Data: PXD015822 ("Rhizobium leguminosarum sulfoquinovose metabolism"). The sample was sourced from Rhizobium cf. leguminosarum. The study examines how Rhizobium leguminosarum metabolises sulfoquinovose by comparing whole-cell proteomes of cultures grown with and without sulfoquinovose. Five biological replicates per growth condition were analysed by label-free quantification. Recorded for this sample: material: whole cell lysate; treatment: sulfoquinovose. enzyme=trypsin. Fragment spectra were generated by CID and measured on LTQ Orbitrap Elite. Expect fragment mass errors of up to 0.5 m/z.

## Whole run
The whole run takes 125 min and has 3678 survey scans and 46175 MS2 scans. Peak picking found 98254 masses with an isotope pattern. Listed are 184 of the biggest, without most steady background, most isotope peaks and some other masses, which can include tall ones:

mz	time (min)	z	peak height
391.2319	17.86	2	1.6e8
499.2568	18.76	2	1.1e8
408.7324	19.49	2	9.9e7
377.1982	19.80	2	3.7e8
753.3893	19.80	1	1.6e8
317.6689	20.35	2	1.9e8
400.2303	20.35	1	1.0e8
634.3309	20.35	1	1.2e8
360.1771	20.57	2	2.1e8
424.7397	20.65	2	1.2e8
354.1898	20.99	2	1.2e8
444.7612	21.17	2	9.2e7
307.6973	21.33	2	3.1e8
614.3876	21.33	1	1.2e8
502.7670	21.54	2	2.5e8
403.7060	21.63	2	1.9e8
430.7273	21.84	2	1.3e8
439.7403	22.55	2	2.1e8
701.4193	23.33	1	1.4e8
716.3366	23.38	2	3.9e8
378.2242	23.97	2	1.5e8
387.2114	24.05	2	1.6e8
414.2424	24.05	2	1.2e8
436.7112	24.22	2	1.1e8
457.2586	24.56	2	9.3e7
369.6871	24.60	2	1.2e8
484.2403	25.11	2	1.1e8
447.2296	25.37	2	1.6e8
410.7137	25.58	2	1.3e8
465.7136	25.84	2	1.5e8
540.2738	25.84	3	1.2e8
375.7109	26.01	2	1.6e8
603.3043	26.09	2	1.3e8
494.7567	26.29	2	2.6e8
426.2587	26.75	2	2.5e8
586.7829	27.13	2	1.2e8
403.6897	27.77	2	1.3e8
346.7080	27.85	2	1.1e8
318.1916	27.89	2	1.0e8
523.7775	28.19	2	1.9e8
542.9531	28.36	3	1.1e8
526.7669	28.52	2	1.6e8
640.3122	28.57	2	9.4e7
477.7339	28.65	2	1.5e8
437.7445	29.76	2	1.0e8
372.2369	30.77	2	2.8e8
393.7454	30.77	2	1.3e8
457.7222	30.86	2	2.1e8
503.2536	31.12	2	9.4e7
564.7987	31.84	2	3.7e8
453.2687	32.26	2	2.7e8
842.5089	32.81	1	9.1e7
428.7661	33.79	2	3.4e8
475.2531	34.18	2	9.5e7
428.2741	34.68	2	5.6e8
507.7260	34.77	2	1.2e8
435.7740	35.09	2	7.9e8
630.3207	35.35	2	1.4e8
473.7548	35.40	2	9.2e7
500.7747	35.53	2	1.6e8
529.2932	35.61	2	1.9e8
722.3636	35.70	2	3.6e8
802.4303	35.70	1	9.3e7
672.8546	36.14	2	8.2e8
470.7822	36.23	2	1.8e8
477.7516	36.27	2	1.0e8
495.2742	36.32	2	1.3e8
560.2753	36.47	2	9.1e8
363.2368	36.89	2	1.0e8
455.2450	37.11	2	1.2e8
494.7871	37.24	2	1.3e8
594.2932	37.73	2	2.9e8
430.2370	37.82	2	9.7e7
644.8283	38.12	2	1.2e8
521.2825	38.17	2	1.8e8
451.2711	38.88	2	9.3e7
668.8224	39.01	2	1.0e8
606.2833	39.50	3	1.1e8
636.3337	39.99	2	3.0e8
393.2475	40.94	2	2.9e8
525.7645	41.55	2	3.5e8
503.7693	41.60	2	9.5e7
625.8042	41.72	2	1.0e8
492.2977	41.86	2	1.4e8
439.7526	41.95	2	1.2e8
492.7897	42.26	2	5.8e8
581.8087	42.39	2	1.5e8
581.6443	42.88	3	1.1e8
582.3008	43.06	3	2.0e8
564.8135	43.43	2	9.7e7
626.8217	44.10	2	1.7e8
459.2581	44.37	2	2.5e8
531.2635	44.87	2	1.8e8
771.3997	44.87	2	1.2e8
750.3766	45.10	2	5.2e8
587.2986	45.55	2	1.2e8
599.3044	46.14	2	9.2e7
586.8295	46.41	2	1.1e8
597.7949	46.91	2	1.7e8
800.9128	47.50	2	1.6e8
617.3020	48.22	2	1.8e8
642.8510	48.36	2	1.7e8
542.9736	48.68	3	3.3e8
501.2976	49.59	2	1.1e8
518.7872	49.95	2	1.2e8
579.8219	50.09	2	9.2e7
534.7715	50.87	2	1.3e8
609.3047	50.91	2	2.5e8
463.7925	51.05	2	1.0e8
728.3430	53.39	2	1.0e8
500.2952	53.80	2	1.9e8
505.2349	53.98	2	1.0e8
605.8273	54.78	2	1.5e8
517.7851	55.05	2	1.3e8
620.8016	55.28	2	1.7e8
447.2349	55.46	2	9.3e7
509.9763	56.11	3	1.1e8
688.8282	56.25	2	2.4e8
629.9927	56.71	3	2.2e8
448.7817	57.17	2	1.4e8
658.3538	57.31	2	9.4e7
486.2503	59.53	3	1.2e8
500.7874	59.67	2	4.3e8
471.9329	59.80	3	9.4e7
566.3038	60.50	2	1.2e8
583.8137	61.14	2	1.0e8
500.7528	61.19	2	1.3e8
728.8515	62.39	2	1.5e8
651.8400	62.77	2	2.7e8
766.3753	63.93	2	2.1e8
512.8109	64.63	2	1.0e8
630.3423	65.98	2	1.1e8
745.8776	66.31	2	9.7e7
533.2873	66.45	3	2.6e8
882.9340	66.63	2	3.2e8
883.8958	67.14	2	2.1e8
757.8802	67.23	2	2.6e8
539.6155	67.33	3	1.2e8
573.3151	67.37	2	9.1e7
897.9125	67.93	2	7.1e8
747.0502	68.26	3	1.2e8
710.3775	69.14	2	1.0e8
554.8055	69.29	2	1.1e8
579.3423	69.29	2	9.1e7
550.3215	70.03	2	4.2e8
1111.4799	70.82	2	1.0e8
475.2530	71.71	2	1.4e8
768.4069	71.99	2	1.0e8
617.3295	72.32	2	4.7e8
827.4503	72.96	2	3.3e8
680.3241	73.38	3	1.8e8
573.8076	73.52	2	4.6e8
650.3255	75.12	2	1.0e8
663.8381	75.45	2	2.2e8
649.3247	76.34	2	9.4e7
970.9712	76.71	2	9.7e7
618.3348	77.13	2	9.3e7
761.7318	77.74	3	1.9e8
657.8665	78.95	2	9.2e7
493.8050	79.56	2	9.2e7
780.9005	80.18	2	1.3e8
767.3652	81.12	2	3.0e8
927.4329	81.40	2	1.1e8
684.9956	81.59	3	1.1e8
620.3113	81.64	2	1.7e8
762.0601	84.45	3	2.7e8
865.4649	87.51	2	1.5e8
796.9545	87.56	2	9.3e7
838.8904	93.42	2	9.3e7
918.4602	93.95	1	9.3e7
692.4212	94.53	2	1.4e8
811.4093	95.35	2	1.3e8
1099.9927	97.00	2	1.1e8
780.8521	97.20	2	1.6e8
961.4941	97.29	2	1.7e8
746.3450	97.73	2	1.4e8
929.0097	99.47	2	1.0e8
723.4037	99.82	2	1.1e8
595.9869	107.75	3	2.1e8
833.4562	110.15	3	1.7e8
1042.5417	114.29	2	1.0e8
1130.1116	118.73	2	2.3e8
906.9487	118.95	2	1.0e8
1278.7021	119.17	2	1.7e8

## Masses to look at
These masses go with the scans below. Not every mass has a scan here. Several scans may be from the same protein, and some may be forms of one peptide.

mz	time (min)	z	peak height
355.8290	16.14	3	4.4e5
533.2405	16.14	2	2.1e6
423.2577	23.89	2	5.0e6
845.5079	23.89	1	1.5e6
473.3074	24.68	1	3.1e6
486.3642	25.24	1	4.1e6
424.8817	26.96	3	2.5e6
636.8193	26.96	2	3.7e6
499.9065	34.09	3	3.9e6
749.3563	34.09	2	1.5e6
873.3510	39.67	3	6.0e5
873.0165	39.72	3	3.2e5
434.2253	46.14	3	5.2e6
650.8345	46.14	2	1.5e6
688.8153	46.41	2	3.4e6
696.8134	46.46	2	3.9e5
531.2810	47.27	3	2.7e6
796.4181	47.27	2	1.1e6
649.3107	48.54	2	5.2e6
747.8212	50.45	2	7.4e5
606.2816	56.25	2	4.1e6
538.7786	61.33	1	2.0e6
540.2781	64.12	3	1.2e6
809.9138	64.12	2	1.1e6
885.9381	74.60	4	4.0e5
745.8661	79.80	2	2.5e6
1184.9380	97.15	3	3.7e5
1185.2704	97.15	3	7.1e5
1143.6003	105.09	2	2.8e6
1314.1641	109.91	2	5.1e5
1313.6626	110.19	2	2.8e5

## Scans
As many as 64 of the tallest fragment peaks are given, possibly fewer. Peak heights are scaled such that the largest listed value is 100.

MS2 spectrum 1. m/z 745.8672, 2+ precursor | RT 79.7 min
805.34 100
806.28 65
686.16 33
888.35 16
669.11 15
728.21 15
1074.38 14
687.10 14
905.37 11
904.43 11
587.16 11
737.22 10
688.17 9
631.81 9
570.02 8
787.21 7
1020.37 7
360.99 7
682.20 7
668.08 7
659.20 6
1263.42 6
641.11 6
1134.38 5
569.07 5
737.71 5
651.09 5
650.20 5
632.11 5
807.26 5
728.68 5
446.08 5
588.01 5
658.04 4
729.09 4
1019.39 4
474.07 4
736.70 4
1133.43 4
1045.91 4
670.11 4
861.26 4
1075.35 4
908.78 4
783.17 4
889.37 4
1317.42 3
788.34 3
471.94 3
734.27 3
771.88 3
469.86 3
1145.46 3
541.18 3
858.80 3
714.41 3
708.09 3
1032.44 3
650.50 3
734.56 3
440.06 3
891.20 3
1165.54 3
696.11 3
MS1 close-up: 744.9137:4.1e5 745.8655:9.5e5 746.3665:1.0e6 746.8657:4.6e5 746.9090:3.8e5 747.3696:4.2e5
Top hit: VEENDVPSFLWR, probability 0.99
Protein: Vitamin B12-dependent ribonucleotide reductase (HLI17_10565, A0A7Y2W520, Rhizobium laguerreae)
Fragment annotation:
- y2, 360.99
- y3, 474.07
- b5-H2O, 569.07
- b5-NH3, 570.02
- b5, 587.16
- b5 M+1, 588.01
- y10(2+), 631.81
- b6-NH3, 669.11
- b6-NH3 M+1, 670.11
- b6, 686.16
- b6 M+1, 687.10
- y6, 805.34
- y6 M+1, 806.28
- y7, 904.43
- y8, 1019.39
- y9, 1133.43

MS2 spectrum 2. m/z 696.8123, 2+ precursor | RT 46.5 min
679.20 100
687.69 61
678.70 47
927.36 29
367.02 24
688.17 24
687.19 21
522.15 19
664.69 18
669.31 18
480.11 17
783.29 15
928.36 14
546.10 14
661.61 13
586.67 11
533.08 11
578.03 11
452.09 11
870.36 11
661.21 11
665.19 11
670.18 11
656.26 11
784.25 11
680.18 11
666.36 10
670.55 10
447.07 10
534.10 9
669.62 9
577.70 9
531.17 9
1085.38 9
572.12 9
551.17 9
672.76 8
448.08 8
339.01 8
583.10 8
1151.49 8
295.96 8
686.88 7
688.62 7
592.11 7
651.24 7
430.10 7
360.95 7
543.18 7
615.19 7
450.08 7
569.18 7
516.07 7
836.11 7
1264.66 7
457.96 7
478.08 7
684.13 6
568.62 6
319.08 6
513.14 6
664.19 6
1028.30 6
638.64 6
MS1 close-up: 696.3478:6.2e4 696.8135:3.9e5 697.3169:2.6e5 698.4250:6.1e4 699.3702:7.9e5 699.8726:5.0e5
Top hit: YGSGTGSNFSM[+15.9949]LR, probability 0.99
Protein: Vitamin B12-dependent ribonucleotide reductase (HLI17_10565, A0A7Y2W520, Rhizobium laguerreae)
Fragment annotation:
- y4, 522.15
- y10(2+), 543.18
- y11(2+), 586.67
- b7-H2O, 592.11
- y12(2+), 615.19
- y5-H2O, 651.24
- y5, 669.31
- p-H2O(2+), 687.69
- y6, 783.29
- y7, 870.36
- y8, 927.36
- y8 M+1, 928.36
- y9, 1028.30
- y10, 1085.38

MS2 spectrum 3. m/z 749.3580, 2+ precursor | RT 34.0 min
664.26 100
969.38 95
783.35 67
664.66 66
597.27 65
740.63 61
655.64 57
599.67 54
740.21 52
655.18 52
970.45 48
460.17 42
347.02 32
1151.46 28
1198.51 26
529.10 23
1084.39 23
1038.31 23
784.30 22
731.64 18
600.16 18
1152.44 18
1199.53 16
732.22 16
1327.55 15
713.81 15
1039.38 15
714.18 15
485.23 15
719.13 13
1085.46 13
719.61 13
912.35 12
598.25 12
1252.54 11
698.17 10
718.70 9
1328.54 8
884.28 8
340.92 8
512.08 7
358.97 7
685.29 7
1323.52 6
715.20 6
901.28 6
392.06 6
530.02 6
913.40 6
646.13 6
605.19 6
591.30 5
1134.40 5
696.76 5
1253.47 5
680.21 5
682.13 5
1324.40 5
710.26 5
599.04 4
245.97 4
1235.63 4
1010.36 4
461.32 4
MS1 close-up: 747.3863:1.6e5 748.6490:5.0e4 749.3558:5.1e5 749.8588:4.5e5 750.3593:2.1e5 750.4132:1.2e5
Top hit: AVENDGEWHLTAR, probability 0.99
Protein: Vitamin B12-dependent ribonucleotide reductase (HLI17_10565, A0A7Y2W520, Rhizobium laguerreae)
Fragment annotation:
- y2, 245.97
- y3, 347.02
- y6(2+), 392.06
- y4, 460.17
- y4 M+1, 461.32
- y8(2+), 485.23
- b5-NH3, 512.08
- b5, 529.10
- b5 M+1, 530.02
- y5, 597.27
- y5 M+1, 598.25
- y10(2+), 599.67
- y11(2+), 664.26
- b7-NH3, 698.17
- y12(2+), 713.81
- b7, 715.20
- p-H2O(2+), 740.63
- y6, 783.35
- y6 M+1, 784.30
- b8-NH3, 884.28
- b8, 901.28
- y7, 912.35
- y7 M+1, 913.40
- y8, 969.38
- y8 M+1, 970.45
- a9, 1010.36
- b9, 1038.31
- b9 M+1, 1039.38
- y9, 1084.39
- y9 M+1, 1085.46
- b10-NH3, 1134.40
- b10, 1151.46
- b10 M+1, 1152.44
- y10, 1198.51
- y10 M+1, 1199.53
- b11, 1252.54
- b11 M+1, 1253.47
- b12, 1323.52
- b12 M+1, 1324.40
- y11, 1327.55
- y11 M+1, 1328.54

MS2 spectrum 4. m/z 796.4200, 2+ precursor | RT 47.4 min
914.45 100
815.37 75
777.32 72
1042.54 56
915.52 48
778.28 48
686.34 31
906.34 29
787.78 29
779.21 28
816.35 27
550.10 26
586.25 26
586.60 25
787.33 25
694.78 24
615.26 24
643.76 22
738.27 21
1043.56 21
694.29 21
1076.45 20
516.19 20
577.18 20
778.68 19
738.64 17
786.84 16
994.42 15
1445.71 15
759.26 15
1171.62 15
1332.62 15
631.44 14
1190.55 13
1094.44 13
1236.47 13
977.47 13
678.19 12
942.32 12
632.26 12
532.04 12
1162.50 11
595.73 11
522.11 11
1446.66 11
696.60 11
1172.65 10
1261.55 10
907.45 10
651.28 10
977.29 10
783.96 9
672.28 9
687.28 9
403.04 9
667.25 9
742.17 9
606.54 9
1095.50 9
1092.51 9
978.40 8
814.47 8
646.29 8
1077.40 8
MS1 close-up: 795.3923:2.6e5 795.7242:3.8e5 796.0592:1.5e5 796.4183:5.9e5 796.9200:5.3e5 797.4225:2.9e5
Top hit: GFTDEKVEAVNAALK, probability 0.99
Protein: Vitamin B12-dependent ribonucleotide reductase (HLI17_10565, A0A7Y2W520, Rhizobium laguerreae)
Fragment annotation:
- b4-H2O, 403.04
- y5, 516.19
- a5, 522.11
- b5-H2O, 532.04
- b5, 550.10
- y11(2+), 586.25
- y6, 615.26
- y12(2+), 643.76
- b6, 678.19
- y7, 686.34
- y7 M+1, 687.28
- y13(2+), 694.29
- b7-H2O, 759.26
- b7, 777.32
- p-H2O(2+), 787.33
- y8, 815.37
- y8 M+1, 816.35
- b8, 906.34
- b8 M+1, 907.45
- y9, 914.45
- y9 M+1, 915.52
- b9, 977.47
- b9 M+1, 978.40
- y10, 1042.54
- y10 M+1, 1043.56
- b10, 1076.45
- b10 M+1, 1077.40
- a11, 1162.50
- y11, 1171.62
- y11 M+1, 1172.65
- b11, 1190.55
- b12, 1261.55
- b13, 1332.62
- b14, 1445.71
- b14 M+1, 1446.66

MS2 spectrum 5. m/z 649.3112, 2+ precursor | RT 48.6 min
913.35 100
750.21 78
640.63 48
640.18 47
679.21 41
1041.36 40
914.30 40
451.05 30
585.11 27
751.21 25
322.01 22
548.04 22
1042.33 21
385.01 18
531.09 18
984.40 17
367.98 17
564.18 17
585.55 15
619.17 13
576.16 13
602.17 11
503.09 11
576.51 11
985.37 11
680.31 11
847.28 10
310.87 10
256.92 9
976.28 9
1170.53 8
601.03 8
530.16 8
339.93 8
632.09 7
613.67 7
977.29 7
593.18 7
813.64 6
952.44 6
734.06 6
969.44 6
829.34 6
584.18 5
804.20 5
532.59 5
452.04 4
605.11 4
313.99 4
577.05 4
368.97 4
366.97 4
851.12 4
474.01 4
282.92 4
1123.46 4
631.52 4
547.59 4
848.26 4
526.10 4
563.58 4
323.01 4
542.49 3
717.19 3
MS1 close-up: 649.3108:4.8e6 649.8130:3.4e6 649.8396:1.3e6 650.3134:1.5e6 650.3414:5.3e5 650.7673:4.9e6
Top hit: AGQGAYADIEFR, probability 0.99
Protein: Vitamin B12-dependent ribonucleotide reductase (HLI17_10565, A0A7Y2W520, Rhizobium laguerreae)
Fragment annotation:
- b3, 256.92
- b4, 313.99
- y2, 322.01
- b5-H2O, 366.97
- b5-NH3, 367.98
- b5-NH3 M+1, 368.97
- b5, 385.01
- y3, 451.05
- y3 M+1, 452.04
- b6-H2O, 530.16
- b6-NH3, 531.09
- b6, 548.04
- y4, 564.18
- y10-H2O(2+), 576.16
- y10(2+), 585.11
- b7-NH3, 602.17
- y11(2+), 613.67
- b7, 619.17
- p-H2O(2+), 640.18
- y5, 679.21
- y5 M+1, 680.31
- b8-NH3, 717.19
- b8, 734.06
- y6, 750.21
- y6 M+1, 751.21
- b9-H2O, 829.34
- b9, 847.28
- b9 M+1, 848.26
- y7, 913.35
- y7 M+1, 914.30
- b10, 976.28
- b10 M+1, 977.29
- y8, 984.40
- y8 M+1, 985.37
- y9, 1041.36
- y9 M+1, 1042.33
- b11, 1123.46

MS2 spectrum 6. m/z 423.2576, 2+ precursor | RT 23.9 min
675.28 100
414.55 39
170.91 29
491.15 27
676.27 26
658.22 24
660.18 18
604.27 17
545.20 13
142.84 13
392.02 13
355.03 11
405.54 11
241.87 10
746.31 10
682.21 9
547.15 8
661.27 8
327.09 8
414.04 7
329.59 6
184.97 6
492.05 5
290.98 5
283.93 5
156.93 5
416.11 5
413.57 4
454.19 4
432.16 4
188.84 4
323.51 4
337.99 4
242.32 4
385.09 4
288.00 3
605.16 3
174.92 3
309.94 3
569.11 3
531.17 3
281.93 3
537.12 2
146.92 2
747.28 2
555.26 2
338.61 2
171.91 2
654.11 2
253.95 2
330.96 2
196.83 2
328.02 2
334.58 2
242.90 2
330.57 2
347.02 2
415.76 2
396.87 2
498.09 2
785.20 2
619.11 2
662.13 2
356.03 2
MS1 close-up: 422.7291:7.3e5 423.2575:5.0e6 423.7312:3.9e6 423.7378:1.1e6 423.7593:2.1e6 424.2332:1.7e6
Top hit: VAALVTGSK, probability 0.99
Protein: Vitamin B12-dependent ribonucleotide reductase (HLI17_10565, A0A7Y2W520, Rhizobium laguerreae)
Fragment annotation:
- a2, 142.84
- y1, 146.92
- b2, 170.91
- b3, 241.87
- y3, 290.98
- a4, 327.09
- b4, 355.03
- b4 M+1, 356.03
- y4, 392.02
- p-H2O(2+), 414.55
- b5, 454.19
- y5, 491.15
- y5 M+1, 492.05
- b6-H2O, 537.12
- b6, 555.26
- y6, 604.27
- y6 M+1, 605.16
- y7-NH3, 658.22
- y7, 675.28
- y7 M+1, 676.27
- y8, 746.31
- y8 M+1, 747.28

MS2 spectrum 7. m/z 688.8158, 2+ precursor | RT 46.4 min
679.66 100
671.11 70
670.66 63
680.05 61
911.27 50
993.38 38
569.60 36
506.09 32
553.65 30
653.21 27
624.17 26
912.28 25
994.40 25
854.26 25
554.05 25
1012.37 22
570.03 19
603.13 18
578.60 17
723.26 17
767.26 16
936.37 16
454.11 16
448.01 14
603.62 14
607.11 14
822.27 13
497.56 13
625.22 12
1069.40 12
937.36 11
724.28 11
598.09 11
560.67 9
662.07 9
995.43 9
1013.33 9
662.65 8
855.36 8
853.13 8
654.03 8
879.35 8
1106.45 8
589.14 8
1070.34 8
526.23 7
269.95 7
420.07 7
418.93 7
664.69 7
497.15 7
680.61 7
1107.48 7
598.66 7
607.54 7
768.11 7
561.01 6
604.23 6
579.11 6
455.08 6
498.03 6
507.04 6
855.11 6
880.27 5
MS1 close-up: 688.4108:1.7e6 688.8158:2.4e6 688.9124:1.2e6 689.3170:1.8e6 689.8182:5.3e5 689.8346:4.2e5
Against scan 2, the neutral mass is about 15.99 Da lighter. Shifted by that mass: that scan's y4 to 506.09, y5 to 653.21, y6 to 767.26, y7 to 854.26, y8 to 911.27.
Top hit: YGSGTGSNFSMLR, probability 0.99
Protein: Vitamin B12-dependent ribonucleotide reductase (HLI17_10565, A0A7Y2W520, Rhizobium laguerreae)
Fragment annotation:
- b5-H2O, 448.01
- y4, 506.09
- y4 M+1, 507.04
- y10-H2O(2+), 526.23
- y11-H2O(2+), 569.60
- y11(2+), 578.60
- y12(2+), 607.11
- y5, 653.21
- y5 M+1, 654.03
- p-H2O(2+), 679.66
- y6, 767.26
- y6 M+1, 768.11
- b9-H2O, 853.13
- y7, 854.26
- y7 M+1, 855.11
- y8, 911.27
- y8 M+1, 912.28
- y9, 1012.37
- y9 M+1, 1013.33
- y10, 1069.40
- y10 M+1, 1070.34

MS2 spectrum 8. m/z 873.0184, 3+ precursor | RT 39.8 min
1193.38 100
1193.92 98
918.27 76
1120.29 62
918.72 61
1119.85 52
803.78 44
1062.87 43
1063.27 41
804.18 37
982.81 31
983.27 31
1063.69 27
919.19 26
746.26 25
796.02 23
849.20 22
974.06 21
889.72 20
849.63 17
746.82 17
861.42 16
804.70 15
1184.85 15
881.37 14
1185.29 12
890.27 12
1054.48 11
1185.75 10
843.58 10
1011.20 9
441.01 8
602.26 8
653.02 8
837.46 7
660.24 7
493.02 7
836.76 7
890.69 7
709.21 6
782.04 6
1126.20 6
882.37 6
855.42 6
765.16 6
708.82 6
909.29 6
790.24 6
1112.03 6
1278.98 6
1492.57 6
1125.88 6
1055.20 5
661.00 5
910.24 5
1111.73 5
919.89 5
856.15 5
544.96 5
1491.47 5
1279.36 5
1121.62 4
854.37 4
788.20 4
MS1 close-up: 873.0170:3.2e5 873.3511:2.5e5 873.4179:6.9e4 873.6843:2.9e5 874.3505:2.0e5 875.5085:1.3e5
Top hit: AC[+57.0215]FNC[+57.0215]EGGDDGDC[+57.0215]YDPNKNPALK, probability 0.99
Protein: Vitamin B12-dependent ribonucleotide reductase (HLI17_10565, A0A7Y2W520, Rhizobium laguerreae) (or a close relative)
Fragment annotation:
- b4, 493.02
- y11(2+), 660.24
- y13(2+), 746.26
- b6-NH3, 765.16
- y14(2+), 803.78
- y22(3+), 849.63
- y15(2+), 861.42
- y8, 881.37
- y8 M+1, 882.37
- y16(2+), 889.72
- y17(2+), 918.27
- y18-H2O(2+) or b17(2+), 974.06
- y18(2+), 982.81
- b9, 1011.20
- y19(2+), 1062.87
- y20(2+), 1120.29
- b10, 1126.20
- y21-H2O(2+) or y21-NH3(2+), 1184.85
- y21(2+), 1193.38

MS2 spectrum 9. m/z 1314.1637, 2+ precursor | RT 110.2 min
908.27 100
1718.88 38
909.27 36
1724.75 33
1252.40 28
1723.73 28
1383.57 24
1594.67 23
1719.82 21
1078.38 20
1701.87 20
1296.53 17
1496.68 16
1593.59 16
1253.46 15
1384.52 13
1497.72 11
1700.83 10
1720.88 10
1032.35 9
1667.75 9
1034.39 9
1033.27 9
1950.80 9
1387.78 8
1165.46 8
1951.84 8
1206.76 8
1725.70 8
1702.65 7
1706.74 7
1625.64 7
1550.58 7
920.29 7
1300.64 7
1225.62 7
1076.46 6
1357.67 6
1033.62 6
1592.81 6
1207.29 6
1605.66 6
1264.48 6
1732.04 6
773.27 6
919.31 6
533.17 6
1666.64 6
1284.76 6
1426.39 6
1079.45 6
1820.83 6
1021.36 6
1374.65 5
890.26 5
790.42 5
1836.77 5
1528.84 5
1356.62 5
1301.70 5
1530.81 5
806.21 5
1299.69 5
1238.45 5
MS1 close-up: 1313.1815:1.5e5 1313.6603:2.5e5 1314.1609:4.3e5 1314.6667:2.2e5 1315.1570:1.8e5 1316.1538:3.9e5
Top hit: TLGLGYANIGGLLMSSGIPYDSAEAR isolated at M+1, probability 0.99
Protein: a variant or close relative of Vitamin B12-dependent ribonucleotide reductase (HLI17_10565, A0A7Y2W520, Rhizobium laguerreae)
Fragment annotation:
- y5, 533.17
- b8-NH3, 773.27
- b8, 790.42
- y8-H2O, 890.26
- y8, 908.27
- y8 M+1, 909.27
- y9, 1021.36
- y10, 1078.38
- y10 M+1, 1079.45
- y11, 1165.46
- y24(2+), 1206.76
- b13-H2O, 1225.62
- y12, 1252.40
- y12 M+1, 1253.46
- b14-H2O, 1356.62
- b14-NH3, 1357.67
- b14, 1374.65
- y13, 1383.57
- y13 M+1, 1384.52
- y14, 1496.68
- y14 M+1, 1497.72
- b16-H2O, 1530.81
- y15-NH3, 1592.81
- b17, 1605.66
- y16, 1666.64
- b18-H2O, 1700.83
- b18-NH3, 1701.87
- y17-NH3, 1706.74
- b18, 1718.88
- b18 M+1, 1719.82
- y17, 1723.73
- y17 M+1, 1724.75
- y18, 1836.77
- y19, 1950.80
- y19 M+1, 1951.84

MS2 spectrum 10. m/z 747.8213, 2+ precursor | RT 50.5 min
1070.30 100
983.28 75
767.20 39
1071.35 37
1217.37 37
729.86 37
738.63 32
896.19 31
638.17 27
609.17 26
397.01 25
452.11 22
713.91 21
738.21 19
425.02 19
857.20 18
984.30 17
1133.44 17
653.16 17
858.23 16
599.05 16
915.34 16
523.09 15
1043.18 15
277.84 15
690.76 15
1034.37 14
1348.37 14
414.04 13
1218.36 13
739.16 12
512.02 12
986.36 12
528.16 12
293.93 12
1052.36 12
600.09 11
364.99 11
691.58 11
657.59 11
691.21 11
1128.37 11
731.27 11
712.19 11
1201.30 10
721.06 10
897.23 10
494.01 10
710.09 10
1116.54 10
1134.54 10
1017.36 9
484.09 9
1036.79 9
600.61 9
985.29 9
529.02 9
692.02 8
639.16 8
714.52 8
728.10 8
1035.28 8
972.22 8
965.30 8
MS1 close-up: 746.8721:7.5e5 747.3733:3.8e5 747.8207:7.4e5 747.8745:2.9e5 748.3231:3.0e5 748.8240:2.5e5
Top hit: GGYFSSEEDASAFK, probability 0.99
Protein: Vitamin B12-dependent ribonucleotide reductase (HLI17_10565, A0A7Y2W520, Rhizobium laguerreae)
Fragment annotation:
- b3, 277.84
- y2, 293.93
- y3, 364.99
- a4, 397.01
- b4, 425.02
- y4, 452.11
- a5, 484.09
- b5-H2O, 494.01
- b5, 512.02
- y5, 523.09
- b6, 599.05
- y11(2+), 609.17
- y6, 638.17
- y6 M+1, 639.16
- y12(2+), 690.76
- b7-H2O, 710.09
- b7, 728.10
- p-H2O(2+), 738.63
- y7, 767.20
- b8, 857.20
- y8, 896.19
- y8 M+1, 897.23
- y9-H2O, 965.30
- b9, 972.22
- y9, 983.28
- y9 M+1, 984.30
- b10, 1043.18
- y10, 1070.30
- y10 M+1, 1071.35
- b12, 1201.30
- y11, 1217.37
- y11 M+1, 1218.36
- b13, 1348.37

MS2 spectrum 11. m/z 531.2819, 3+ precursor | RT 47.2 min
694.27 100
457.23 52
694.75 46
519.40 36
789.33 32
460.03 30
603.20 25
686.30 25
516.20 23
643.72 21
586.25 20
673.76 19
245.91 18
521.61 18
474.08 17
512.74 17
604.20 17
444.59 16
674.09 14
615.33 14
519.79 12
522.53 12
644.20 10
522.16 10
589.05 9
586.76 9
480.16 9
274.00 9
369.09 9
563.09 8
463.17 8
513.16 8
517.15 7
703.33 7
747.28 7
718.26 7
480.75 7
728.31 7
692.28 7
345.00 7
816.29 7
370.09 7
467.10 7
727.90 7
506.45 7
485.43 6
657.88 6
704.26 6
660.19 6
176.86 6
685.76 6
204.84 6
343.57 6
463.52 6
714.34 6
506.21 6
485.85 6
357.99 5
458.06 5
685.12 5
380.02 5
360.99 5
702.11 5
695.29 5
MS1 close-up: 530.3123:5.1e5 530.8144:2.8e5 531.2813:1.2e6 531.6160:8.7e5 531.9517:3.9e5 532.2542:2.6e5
The same neutral mass as scan 4, at another charge and at about the same time. Recurring here: that scan's y5, y6, y7, y11(2+), y12(2+) and y13(2+).
Top hit: GFTDEKVEAVNAALK, probability 0.99
Protein: Vitamin B12-dependent ribonucleotide reductase (HLI17_10565, A0A7Y2W520, Rhizobium laguerreae)
Fragment annotation:
- b8-H2O(2+), 444.59
- b9-H2O(2+), 480.16
- y5, 516.20
- y5 M+1, 517.15
- y10(2+), 521.61
- y11(2+), 586.25
- y6, 615.33
- y12(2+), 643.72
- b6-H2O, 660.19
- y7, 686.30
- y13(2+), 694.27

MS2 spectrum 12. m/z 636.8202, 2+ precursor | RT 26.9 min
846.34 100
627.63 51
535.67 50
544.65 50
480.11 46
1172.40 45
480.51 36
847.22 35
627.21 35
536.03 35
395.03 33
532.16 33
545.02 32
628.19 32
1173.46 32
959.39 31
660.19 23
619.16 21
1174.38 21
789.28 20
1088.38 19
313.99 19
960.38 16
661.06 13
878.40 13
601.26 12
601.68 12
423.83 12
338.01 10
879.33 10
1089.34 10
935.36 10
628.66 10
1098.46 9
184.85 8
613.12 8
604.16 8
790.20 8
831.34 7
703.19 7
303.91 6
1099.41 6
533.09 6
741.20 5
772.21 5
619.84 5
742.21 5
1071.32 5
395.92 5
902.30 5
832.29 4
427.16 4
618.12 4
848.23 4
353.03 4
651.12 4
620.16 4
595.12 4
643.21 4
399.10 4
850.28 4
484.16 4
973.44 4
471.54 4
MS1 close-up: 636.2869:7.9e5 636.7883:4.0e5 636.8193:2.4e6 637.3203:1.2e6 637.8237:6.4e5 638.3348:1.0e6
Top hit: ALELGEQHGYR, probability 0.99
Protein: Vitamin B12-dependent ribonucleotide reductase (HLI17_10565, A0A7Y2W520, Rhizobium laguerreae)
Fragment annotation:
- b3, 313.99
- y2, 338.01
- y3, 395.03
- y3 M+1, 395.92
- a4, 399.10
- y7(2+), 423.83
- b4, 427.16
- y8(2+), 480.11
- b5, 484.16
- y4, 532.16
- y4 M+1, 533.09
- y9(2+), 544.65
- b6-H2O, 595.12
- y10(2+), 601.26
- b6, 613.12
- p-H2O(2+), 627.63
- y5-NH3, 643.21
- y5, 660.19
- y5 M+1, 661.06
- b7, 741.20
- y6-NH3, 772.21
- y6, 789.28
- y6 M+1, 790.20
- y7, 846.34
- y7 M+1, 847.22
- a8, 850.28
- b8, 878.40
- b9, 935.36
- y8, 959.39
- y8 M+1, 960.38
- y9-NH3, 1071.32
- y9, 1088.38
- y9 M+1, 1089.34
- b10, 1098.46
- b10 M+1, 1099.41

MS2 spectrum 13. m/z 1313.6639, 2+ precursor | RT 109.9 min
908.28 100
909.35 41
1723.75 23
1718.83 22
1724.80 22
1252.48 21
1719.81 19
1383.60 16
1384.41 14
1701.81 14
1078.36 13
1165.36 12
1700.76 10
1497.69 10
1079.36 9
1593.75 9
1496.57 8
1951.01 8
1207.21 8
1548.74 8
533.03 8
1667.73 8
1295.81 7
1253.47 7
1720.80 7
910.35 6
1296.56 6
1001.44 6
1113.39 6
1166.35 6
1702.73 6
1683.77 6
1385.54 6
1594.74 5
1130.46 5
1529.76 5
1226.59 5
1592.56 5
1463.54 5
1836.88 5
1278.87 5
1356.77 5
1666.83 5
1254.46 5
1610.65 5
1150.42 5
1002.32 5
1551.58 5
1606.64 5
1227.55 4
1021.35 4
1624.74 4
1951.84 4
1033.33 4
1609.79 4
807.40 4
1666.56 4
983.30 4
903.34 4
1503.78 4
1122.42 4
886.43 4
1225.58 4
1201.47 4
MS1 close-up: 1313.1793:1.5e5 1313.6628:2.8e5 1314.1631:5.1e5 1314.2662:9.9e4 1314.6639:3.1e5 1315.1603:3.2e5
Top hit: TLGLGYANIGGLLMSSGIPYDSAEAR, probability 0.99
Protein: a variant or close relative of Vitamin B12-dependent ribonucleotide reductase (HLI17_10565, A0A7Y2W520, Rhizobium laguerreae)
Fragment annotation:
- y5, 533.03
- b9-NH3, 886.43
- b9, 903.34
- y8, 908.28
- y8 M+1, 909.35
- y9, 1021.35
- y10, 1078.36
- y10 M+1, 1079.36
- b12, 1130.46
- y11, 1165.36
- y11 M+1, 1166.35
- b13-H2O, 1225.58
- b13-NH3, 1226.59
- b13-NH3 M+1, 1227.55
- y12, 1252.48
- y12 M+1, 1253.47
- b14-H2O, 1356.77
- y13, 1383.60
- y13 M+1, 1384.41
- y14, 1496.57
- y14 M+1, 1497.69
- b16, 1548.74
- y15, 1609.79
- y15 M+1, 1610.65
- y16, 1666.83
- b18-H2O, 1700.76
- b18-NH3, 1701.81
- b18-NH3 M+1, 1702.73
- b18, 1718.83
- b18 M+1, 1719.81
- y17, 1723.75
- y17 M+1, 1724.80
- y18, 1836.88
- y19, 1951.01
- y19 M+1, 1951.84

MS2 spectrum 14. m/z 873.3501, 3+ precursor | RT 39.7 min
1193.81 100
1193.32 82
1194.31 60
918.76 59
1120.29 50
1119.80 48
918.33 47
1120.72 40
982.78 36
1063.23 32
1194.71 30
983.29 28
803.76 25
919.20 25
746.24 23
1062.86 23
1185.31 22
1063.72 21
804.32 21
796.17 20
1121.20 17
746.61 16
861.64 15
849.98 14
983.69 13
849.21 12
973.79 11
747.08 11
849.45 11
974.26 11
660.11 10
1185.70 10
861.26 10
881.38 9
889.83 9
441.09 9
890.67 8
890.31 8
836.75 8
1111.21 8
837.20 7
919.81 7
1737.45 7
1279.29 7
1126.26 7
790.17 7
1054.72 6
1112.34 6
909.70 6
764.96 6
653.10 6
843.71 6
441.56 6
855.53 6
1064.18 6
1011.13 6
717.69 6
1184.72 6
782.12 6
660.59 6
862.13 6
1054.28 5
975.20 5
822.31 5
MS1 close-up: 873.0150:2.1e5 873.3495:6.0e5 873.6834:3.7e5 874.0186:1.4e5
Top hit: AC[+57.0215]FNC[+57.0215]EGGDDGDC[+57.0215]YDPNKNPALK isolated at M+1, probability 0.99
Protein: Vitamin B12-dependent ribonucleotide reductase (HLI17_10565, A0A7Y2W520, Rhizobium laguerreae) (or a close relative)
Fragment annotation:
- y8(2+), 441.56
- b5, 653.10
- y11(2+), 660.11
- y12(2+), 717.69
- y13(2+), 746.24
- b6, 782.12
- y21(3+), 796.17
- y14(2+), 803.76
- b7-NH3, 822.31
- y22(3+), 849.45
- y15(2+), 861.64
- y8, 881.38
- y16(2+), 889.83
- y17(2+), 918.76
- b17(2+) or y18-H2O(2+), 974.26
- y18(2+), 982.78
- y19(2+), 1063.23
- y20(2+), 1120.29
- b10, 1126.26
- y21-H2O(2+), 1184.72
- y21(2+), 1193.81

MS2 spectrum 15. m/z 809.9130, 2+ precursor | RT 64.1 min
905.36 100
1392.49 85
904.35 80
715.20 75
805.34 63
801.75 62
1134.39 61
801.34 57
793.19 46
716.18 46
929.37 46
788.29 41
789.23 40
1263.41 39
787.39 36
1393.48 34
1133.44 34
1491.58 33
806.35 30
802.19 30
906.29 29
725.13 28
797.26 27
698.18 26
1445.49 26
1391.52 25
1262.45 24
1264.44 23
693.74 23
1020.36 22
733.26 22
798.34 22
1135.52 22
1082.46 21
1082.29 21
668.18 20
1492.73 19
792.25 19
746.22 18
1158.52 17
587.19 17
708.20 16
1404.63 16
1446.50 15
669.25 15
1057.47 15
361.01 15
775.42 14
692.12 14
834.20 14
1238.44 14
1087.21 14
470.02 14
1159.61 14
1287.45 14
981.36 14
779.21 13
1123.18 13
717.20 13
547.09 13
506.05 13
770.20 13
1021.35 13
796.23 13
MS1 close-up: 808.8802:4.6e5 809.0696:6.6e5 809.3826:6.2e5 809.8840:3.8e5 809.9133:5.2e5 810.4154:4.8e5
Relative to scan 1, this peptide measures about 128.09 Da heavier. The peaks in common include that scan's y2, y6, y7 and y9. Moved by the same mass: scan 1's b5 to 715.20 (b6 here).
Top hit: KVEENDVPSFLWR, probability 0.99
Protein: Vitamin B12-dependent ribonucleotide reductase (HLI17_10565, A0A7Y2W520, Rhizobium laguerreae)
Fragment annotation:
- y2, 361.01
- b6-NH3, 698.18
- y5, 708.20
- b6, 715.20
- b7-H2O, 796.23
- b7-NH3, 797.26
- p-NH3(2+), 801.75
- y6, 805.34
- y6 M+1, 806.35
- y7, 904.35
- b9-NH3, 981.36
- y9, 1133.44
- y10, 1262.45
- y11, 1391.52

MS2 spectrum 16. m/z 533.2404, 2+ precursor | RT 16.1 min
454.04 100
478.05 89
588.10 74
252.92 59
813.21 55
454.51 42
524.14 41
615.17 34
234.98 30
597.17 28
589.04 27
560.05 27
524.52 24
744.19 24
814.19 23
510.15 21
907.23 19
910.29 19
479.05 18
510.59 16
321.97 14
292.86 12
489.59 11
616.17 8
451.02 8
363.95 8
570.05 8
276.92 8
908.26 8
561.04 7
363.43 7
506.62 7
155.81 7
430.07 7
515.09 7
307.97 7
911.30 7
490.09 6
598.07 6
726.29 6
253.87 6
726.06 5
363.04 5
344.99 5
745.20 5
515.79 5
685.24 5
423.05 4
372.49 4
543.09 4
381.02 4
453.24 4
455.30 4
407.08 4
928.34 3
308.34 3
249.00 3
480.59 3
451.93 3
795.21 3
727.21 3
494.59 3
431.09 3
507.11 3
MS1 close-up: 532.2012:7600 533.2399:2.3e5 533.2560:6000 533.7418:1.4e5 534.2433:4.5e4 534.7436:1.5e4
Top hit: SAYEHPQPH, probability 0.99
Protein: Vitamin B12-dependent ribonucleotide reductase (HLI17_10565, A0A7Y2W520, Rhizobium laguerreae)
Fragment annotation:
- y1, 155.81
- y2-H2O, 234.98
- y2, 252.92
- y5(2+), 307.97
- b3, 321.97
- y3-H2O, 363.04
- y6(2+), 372.49
- y3, 381.02
- a4, 423.05
- b4, 451.02
- b4 M+1, 451.93
- y7(2+), 454.04
- y4, 478.05
- y4 M+1, 479.05
- y8(2+), 489.59
- p-H2O(2+), 524.14
- a5, 560.05
- b5-H2O, 570.05
- b5, 588.10
- b5 M+1, 589.04
- y5-H2O, 597.17
- y5, 615.17
- y5 M+1, 616.17
- b6, 685.24
- y6, 744.19
- y6 M+1, 745.20
- b7-H2O, 795.21
- b7, 813.21
- b7 M+1, 814.19
- y7, 907.23
- y7 M+1, 908.26
- b8, 910.29
- b8 M+1, 911.30

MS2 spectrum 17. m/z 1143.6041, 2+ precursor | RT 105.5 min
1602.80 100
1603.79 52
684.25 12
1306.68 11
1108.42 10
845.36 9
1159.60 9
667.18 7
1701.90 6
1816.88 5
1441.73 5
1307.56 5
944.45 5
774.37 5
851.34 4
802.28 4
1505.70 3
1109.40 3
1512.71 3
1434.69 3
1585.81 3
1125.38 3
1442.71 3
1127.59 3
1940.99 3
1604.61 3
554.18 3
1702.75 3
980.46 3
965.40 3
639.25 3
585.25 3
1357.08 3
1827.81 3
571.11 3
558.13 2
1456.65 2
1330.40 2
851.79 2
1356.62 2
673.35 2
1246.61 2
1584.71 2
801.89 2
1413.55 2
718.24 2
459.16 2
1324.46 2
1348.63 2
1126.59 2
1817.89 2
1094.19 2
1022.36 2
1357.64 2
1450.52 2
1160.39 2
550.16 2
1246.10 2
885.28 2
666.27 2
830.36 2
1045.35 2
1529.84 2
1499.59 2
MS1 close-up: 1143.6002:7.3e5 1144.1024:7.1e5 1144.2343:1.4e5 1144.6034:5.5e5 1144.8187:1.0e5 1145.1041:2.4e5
Top hit: LENIDVPAQFSQVATDVLAQK, probability 0.99
Protein: Vitamin B12-dependent ribonucleotide reductase (HLI17_10565, A0A7Y2W520, Rhizobium laguerreae)
Fragment annotation:
- y4, 459.16
- b5, 585.25
- b6-H2O, 666.27
- b6-NH3, 667.18
- y6, 673.35
- b6, 684.25
- y7, 774.37
- y15(2+), 801.89
- y8, 845.36
- y16(2+), 851.34
- y9, 944.45
- y18(2+), 965.40
- b9, 980.46
- b10, 1127.59
- y11, 1159.60
- y12, 1306.68
- y12 M+1, 1307.56
- y13, 1434.69
- b13, 1441.73
- b13 M+1, 1442.71
- y14, 1505.70
- b14, 1512.71
- y15-H2O, 1584.71
- y15, 1602.80
- y15 M+1, 1603.79
- y16, 1701.90
- y16 M+1, 1702.75
- y17, 1816.88
- y17 M+1, 1817.89
- b17, 1827.81
- b18, 1940.99

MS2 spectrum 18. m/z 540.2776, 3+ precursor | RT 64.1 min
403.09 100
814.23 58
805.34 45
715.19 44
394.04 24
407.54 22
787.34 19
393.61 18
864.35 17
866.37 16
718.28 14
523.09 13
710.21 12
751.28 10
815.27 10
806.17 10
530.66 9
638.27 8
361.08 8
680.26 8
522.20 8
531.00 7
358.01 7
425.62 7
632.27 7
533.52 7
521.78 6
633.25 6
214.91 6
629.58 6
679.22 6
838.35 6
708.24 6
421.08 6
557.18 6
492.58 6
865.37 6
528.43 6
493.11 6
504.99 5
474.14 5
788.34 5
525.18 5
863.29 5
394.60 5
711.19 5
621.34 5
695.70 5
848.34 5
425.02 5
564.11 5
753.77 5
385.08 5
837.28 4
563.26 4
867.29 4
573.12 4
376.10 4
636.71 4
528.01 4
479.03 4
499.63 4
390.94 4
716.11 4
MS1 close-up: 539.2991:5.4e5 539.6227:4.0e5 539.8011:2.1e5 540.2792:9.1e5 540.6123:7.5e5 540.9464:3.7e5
Same neutral mass as scan 15, at another charge and at about the same time. Recurring here: that scan's b6, y2, y5 and y6.
Top hit: KVEENDVPSFLWR, probability 0.99
Protein: Vitamin B12-dependent ribonucleotide reductase (HLI17_10565, A0A7Y2W520, Rhizobium laguerreae)
Fragment annotation:
- y2, 361.08
- y6(2+), 403.09
- b7(2+), 407.54
- y3, 474.14
- y5, 708.24
- b6, 715.19
- b6 M+1, 716.11
- y6-H2O, 787.34
- y6-H2O M+1, 788.34
- y6, 805.34
- y6 M+1, 806.17
- b7, 814.23
- b7 M+1, 815.27

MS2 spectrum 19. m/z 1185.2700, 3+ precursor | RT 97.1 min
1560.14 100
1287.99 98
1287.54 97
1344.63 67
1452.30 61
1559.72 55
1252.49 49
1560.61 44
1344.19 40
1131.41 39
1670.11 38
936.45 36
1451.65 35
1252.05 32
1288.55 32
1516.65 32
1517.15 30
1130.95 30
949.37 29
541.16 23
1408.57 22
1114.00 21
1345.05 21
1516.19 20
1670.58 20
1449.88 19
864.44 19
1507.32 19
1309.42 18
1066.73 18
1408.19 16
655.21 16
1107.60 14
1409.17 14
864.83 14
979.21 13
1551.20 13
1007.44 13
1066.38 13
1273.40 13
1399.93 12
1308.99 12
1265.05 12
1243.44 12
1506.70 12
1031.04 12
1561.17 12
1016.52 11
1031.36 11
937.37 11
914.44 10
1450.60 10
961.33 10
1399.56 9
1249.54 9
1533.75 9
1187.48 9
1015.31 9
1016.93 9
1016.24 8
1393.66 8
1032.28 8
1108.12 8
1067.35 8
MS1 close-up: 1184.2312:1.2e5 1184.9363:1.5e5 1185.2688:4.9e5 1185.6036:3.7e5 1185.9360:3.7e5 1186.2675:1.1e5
Top hit: TLGYSESQIAEIEAYAVGHGNLNQAPAINPPSLK isolated at M+1, probability 0.99
Protein: Vitamin B12-dependent ribonucleotide reductase (HLI17_10565, A0A7Y2W520, Rhizobium laguerreae)
Fragment annotation:
- y5, 541.16
- y6, 655.21
- y17(2+), 864.44
- y18(2+), 914.44
- y9, 936.45
- y9 M+1, 937.37
- y19(2+), 949.37
- b9-H2O, 961.33
- b9, 979.21
- y10, 1007.44
- y20(2+), 1031.04
- y21(2+), 1066.73
- y22(2+), 1131.41
- y23(2+), 1187.48
- y12, 1249.54
- y24(2+), 1252.49
- b24(2+), 1273.40
- y25(2+), 1287.99
- b25(2+), 1309.42
- y26(2+), 1344.63
- b27(2+) or a13, 1393.66
- y27(2+), 1408.57
- b28(2+), 1449.88
- y28(2+), 1451.65
- b29(2+), 1506.70
- y29(2+), 1516.65
- y15, 1533.75
- y30(2+), 1560.14
- y32(2+), 1670.11
- y16, 1670.58

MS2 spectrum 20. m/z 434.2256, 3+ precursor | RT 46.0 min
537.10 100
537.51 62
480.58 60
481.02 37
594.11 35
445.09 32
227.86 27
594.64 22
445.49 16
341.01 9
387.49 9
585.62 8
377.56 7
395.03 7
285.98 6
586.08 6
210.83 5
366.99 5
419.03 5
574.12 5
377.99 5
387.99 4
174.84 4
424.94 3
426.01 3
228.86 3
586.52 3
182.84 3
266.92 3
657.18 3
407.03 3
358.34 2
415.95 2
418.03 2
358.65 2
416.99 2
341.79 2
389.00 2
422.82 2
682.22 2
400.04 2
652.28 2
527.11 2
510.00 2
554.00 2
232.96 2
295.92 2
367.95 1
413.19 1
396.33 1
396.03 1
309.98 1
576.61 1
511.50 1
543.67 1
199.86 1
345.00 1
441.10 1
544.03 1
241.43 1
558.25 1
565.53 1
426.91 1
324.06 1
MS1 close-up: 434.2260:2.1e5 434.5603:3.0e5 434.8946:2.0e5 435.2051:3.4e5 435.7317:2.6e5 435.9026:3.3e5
Top hit: INIADYEHAVR, probability 0.99
Protein: Vitamin B12-dependent ribonucleotide reductase (HLI17_10565, A0A7Y2W520, Rhizobium laguerreae)
Fragment annotation:
- y1, 174.84
- b2, 227.86
- b3, 341.01
- y6(2+), 387.49
- b4-NH3, 395.03
- b4-NH3 M+1, 396.03
- y7(2+), 445.09
- y8(2+), 480.58
- y9(2+), 537.10
- y10(2+), 594.11

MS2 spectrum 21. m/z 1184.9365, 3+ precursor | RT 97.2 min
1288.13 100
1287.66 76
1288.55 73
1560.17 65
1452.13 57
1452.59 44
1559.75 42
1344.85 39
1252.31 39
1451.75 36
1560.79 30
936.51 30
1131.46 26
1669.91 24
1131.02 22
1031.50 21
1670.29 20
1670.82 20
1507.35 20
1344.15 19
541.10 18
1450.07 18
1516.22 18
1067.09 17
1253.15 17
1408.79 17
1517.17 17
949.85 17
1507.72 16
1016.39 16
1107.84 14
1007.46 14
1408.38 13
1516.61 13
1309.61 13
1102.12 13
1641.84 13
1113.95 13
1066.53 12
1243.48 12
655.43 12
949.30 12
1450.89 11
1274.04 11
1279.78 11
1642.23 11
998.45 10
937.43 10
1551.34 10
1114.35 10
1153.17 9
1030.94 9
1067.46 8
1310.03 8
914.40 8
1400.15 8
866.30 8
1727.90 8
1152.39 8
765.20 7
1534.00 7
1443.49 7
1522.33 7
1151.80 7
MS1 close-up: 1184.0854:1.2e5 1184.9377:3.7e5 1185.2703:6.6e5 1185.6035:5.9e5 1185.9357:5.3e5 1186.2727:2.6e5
Top hit: TLGYSESQIAEIEAYAVGHGNLNQAPAINPPSLK, probability 0.99
Protein: Vitamin B12-dependent ribonucleotide reductase (HLI17_10565, A0A7Y2W520, Rhizobium laguerreae)
Fragment annotation:
- y5, 541.10
- y6, 655.43
- b8, 866.30
- y18(2+), 914.40
- y9, 936.51
- y9 M+1, 937.43
- y19(2+), 949.85
- y10, 1007.46
- y20(2+), 1031.50
- y21(2+), 1066.53
- y22(2+), 1131.46
- b22(2+), 1152.39
- y24(2+), 1252.31
- b24(2+), 1274.04
- y25(2+), 1288.13
- b25(2+), 1309.61
- y26(2+), 1344.15
- y27(2+), 1408.38
- b28(2+), 1450.07
- y28(2+), 1452.13
- y29(2+), 1516.22
- y15, 1534.00
- y30(2+), 1560.17
- y32(2+), 1669.91
- y17, 1727.90

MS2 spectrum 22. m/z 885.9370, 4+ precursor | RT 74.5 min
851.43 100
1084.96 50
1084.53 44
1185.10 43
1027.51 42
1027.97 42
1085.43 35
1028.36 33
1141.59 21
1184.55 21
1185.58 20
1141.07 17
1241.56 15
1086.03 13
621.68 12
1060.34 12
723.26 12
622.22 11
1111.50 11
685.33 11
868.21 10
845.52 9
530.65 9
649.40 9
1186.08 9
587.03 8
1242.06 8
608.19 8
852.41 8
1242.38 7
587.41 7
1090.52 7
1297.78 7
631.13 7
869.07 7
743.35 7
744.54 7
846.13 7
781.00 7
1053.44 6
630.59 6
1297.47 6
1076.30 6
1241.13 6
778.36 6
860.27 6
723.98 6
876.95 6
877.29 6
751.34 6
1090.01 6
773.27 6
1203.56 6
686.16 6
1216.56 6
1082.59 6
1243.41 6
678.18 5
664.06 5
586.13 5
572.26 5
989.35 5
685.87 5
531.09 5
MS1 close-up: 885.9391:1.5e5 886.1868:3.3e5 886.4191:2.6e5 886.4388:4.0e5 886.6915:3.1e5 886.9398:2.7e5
Top hit: AAHGESSGYEALSINPVALIHSENPDQDLVAHAK, probability 0.90
Protein: Vitamin B12-dependent ribonucleotide reductase (HLI17_10565, A0A7Y2W520, Rhizobium laguerreae)
Fragment annotation:
- b11(2+), 530.65
- b7-H2O, 622.22
- y24(3+), 851.43
- b9, 860.27
- b10, 989.35
- y19(2+), 1027.51
- b11, 1060.34
- y20(2+), 1084.96
- y21(2+), 1141.59
- y22(2+), 1185.10
- y23(2+), 1241.56

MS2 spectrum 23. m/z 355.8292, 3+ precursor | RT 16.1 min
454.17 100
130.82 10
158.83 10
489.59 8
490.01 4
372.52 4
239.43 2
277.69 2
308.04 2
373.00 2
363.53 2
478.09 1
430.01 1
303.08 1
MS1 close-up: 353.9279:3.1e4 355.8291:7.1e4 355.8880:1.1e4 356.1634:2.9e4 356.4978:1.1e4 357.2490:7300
Same neutral mass as scan 16, in a different charge state and at about the same time. Recurring here: scan 16's y6(2+), y7(2+) and y8(2+).
Top hit: SAYEHPQPH, probability 0.99
Protein: Vitamin B12-dependent ribonucleotide reductase (HLI17_10565, A0A7Y2W520, Rhizobium laguerreae)
Fragment annotation:
- b2, 158.83
- y4(2+), 239.43
- y6(2+), 372.52
- y7(2+), 454.17
- y8(2+), 489.59

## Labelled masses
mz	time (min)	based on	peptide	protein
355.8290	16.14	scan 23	SAYEHPQPH	Vitamin B12-dependent ribonucleotide reductase (A0A7Y2W520)
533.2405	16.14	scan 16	SAYEHPQPH	Vitamin B12-dependent ribonucleotide reductase (A0A7Y2W520)
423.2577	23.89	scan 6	VAALVTGSK	Vitamin B12-dependent ribonucleotide reductase (A0A7Y2W520)
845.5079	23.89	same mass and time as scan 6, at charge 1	VAALVTGSK	Vitamin B12-dependent ribonucleotide reductase (A0A7Y2W520)
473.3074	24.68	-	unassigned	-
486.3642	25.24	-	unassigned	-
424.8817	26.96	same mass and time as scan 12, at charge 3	ALELGEQHGYR	Vitamin B12-dependent ribonucleotide reductase (A0A7Y2W520)
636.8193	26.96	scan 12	ALELGEQHGYR	Vitamin B12-dependent ribonucleotide reductase (A0A7Y2W520)
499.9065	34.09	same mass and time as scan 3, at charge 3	AVENDGEWHLTAR	Vitamin B12-dependent ribonucleotide reductase (A0A7Y2W520)
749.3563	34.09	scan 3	AVENDGEWHLTAR	Vitamin B12-dependent ribonucleotide reductase (A0A7Y2W520)
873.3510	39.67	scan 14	AC[+57.0215]FNC[+57.0215]EGGDDGDC[+57.0215]YDPNKNPALK isolated at M+1	Vitamin B12-dependent ribonucleotide reductase (A0A7Y2W520) (or a close relative)
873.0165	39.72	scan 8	AC[+57.0215]FNC[+57.0215]EGGDDGDC[+57.0215]YDPNKNPALK	Vitamin B12-dependent ribonucleotide reductase (A0A7Y2W520) (or a close relative)
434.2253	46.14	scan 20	INIADYEHAVR	Vitamin B12-dependent ribonucleotide reductase (A0A7Y2W520)
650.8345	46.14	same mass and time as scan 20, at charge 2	INIADYEHAVR	Vitamin B12-dependent ribonucleotide reductase (A0A7Y2W520)
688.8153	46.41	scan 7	YGSGTGSNFSMLR	Vitamin B12-dependent ribonucleotide reductase (A0A7Y2W520)
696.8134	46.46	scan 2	YGSGTGSNFSM[+15.9949]LR	Vitamin B12-dependent ribonucleotide reductase (A0A7Y2W520)
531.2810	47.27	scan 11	GFTDEKVEAVNAALK	Vitamin B12-dependent ribonucleotide reductase (A0A7Y2W520)
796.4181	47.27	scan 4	GFTDEKVEAVNAALK	Vitamin B12-dependent ribonucleotide reductase (A0A7Y2W520)
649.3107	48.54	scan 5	AGQGAYADIEFR	Vitamin B12-dependent ribonucleotide reductase (A0A7Y2W520)
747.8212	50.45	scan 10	GGYFSSEEDASAFK	Vitamin B12-dependent ribonucleotide reductase (A0A7Y2W520)
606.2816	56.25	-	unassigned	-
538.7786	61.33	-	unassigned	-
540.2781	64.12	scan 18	KVEENDVPSFLWR	Vitamin B12-dependent ribonucleotide reductase (A0A7Y2W520)
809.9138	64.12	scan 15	KVEENDVPSFLWR	Vitamin B12-dependent ribonucleotide reductase (A0A7Y2W520)
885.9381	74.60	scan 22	AAHGESSGYEALSINPVALIHSENPDQDLVAHAK	Vitamin B12-dependent ribonucleotide reductase (A0A7Y2W520)
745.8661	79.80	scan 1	VEENDVPSFLWR	Vitamin B12-dependent ribonucleotide reductase (A0A7Y2W520)
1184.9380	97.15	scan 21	TLGYSESQIAEIEAYAVGHGNLNQAPAINPPSLK	Vitamin B12-dependent ribonucleotide reductase (A0A7Y2W520)
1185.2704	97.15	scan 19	TLGYSESQIAEIEAYAVGHGNLNQAPAINPPSLK isolated at M+1	Vitamin B12-dependent ribonucleotide reductase (A0A7Y2W520)
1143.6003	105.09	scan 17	LENIDVPAQFSQVATDVLAQK	Vitamin B12-dependent ribonucleotide reductase (A0A7Y2W520)
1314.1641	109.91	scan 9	TLGLGYANIGGLLMSSGIPYDSAEAR isolated at M+1	a variant or close relative of Vitamin B12-dependent ribonucleotide reductase (A0A7Y2W520)
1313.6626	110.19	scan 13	TLGLGYANIGGLLMSSGIPYDSAEAR	a variant or close relative of Vitamin B12-dependent ribonucleotide reductase (A0A7Y2W520)

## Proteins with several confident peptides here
- Scans 1, 2, 3, 4, 5, 6, 7, 8, 9, 10, 11, 12, 13, 14, 15, 16, 17, 18, 19, 20, 21, 22 and 23: 16 peptides of Vitamin B12-dependent ribonucleotide reductase (HLI17_10565, A0A7Y2W520, Rhizobium laguerreae) or of its close relatives.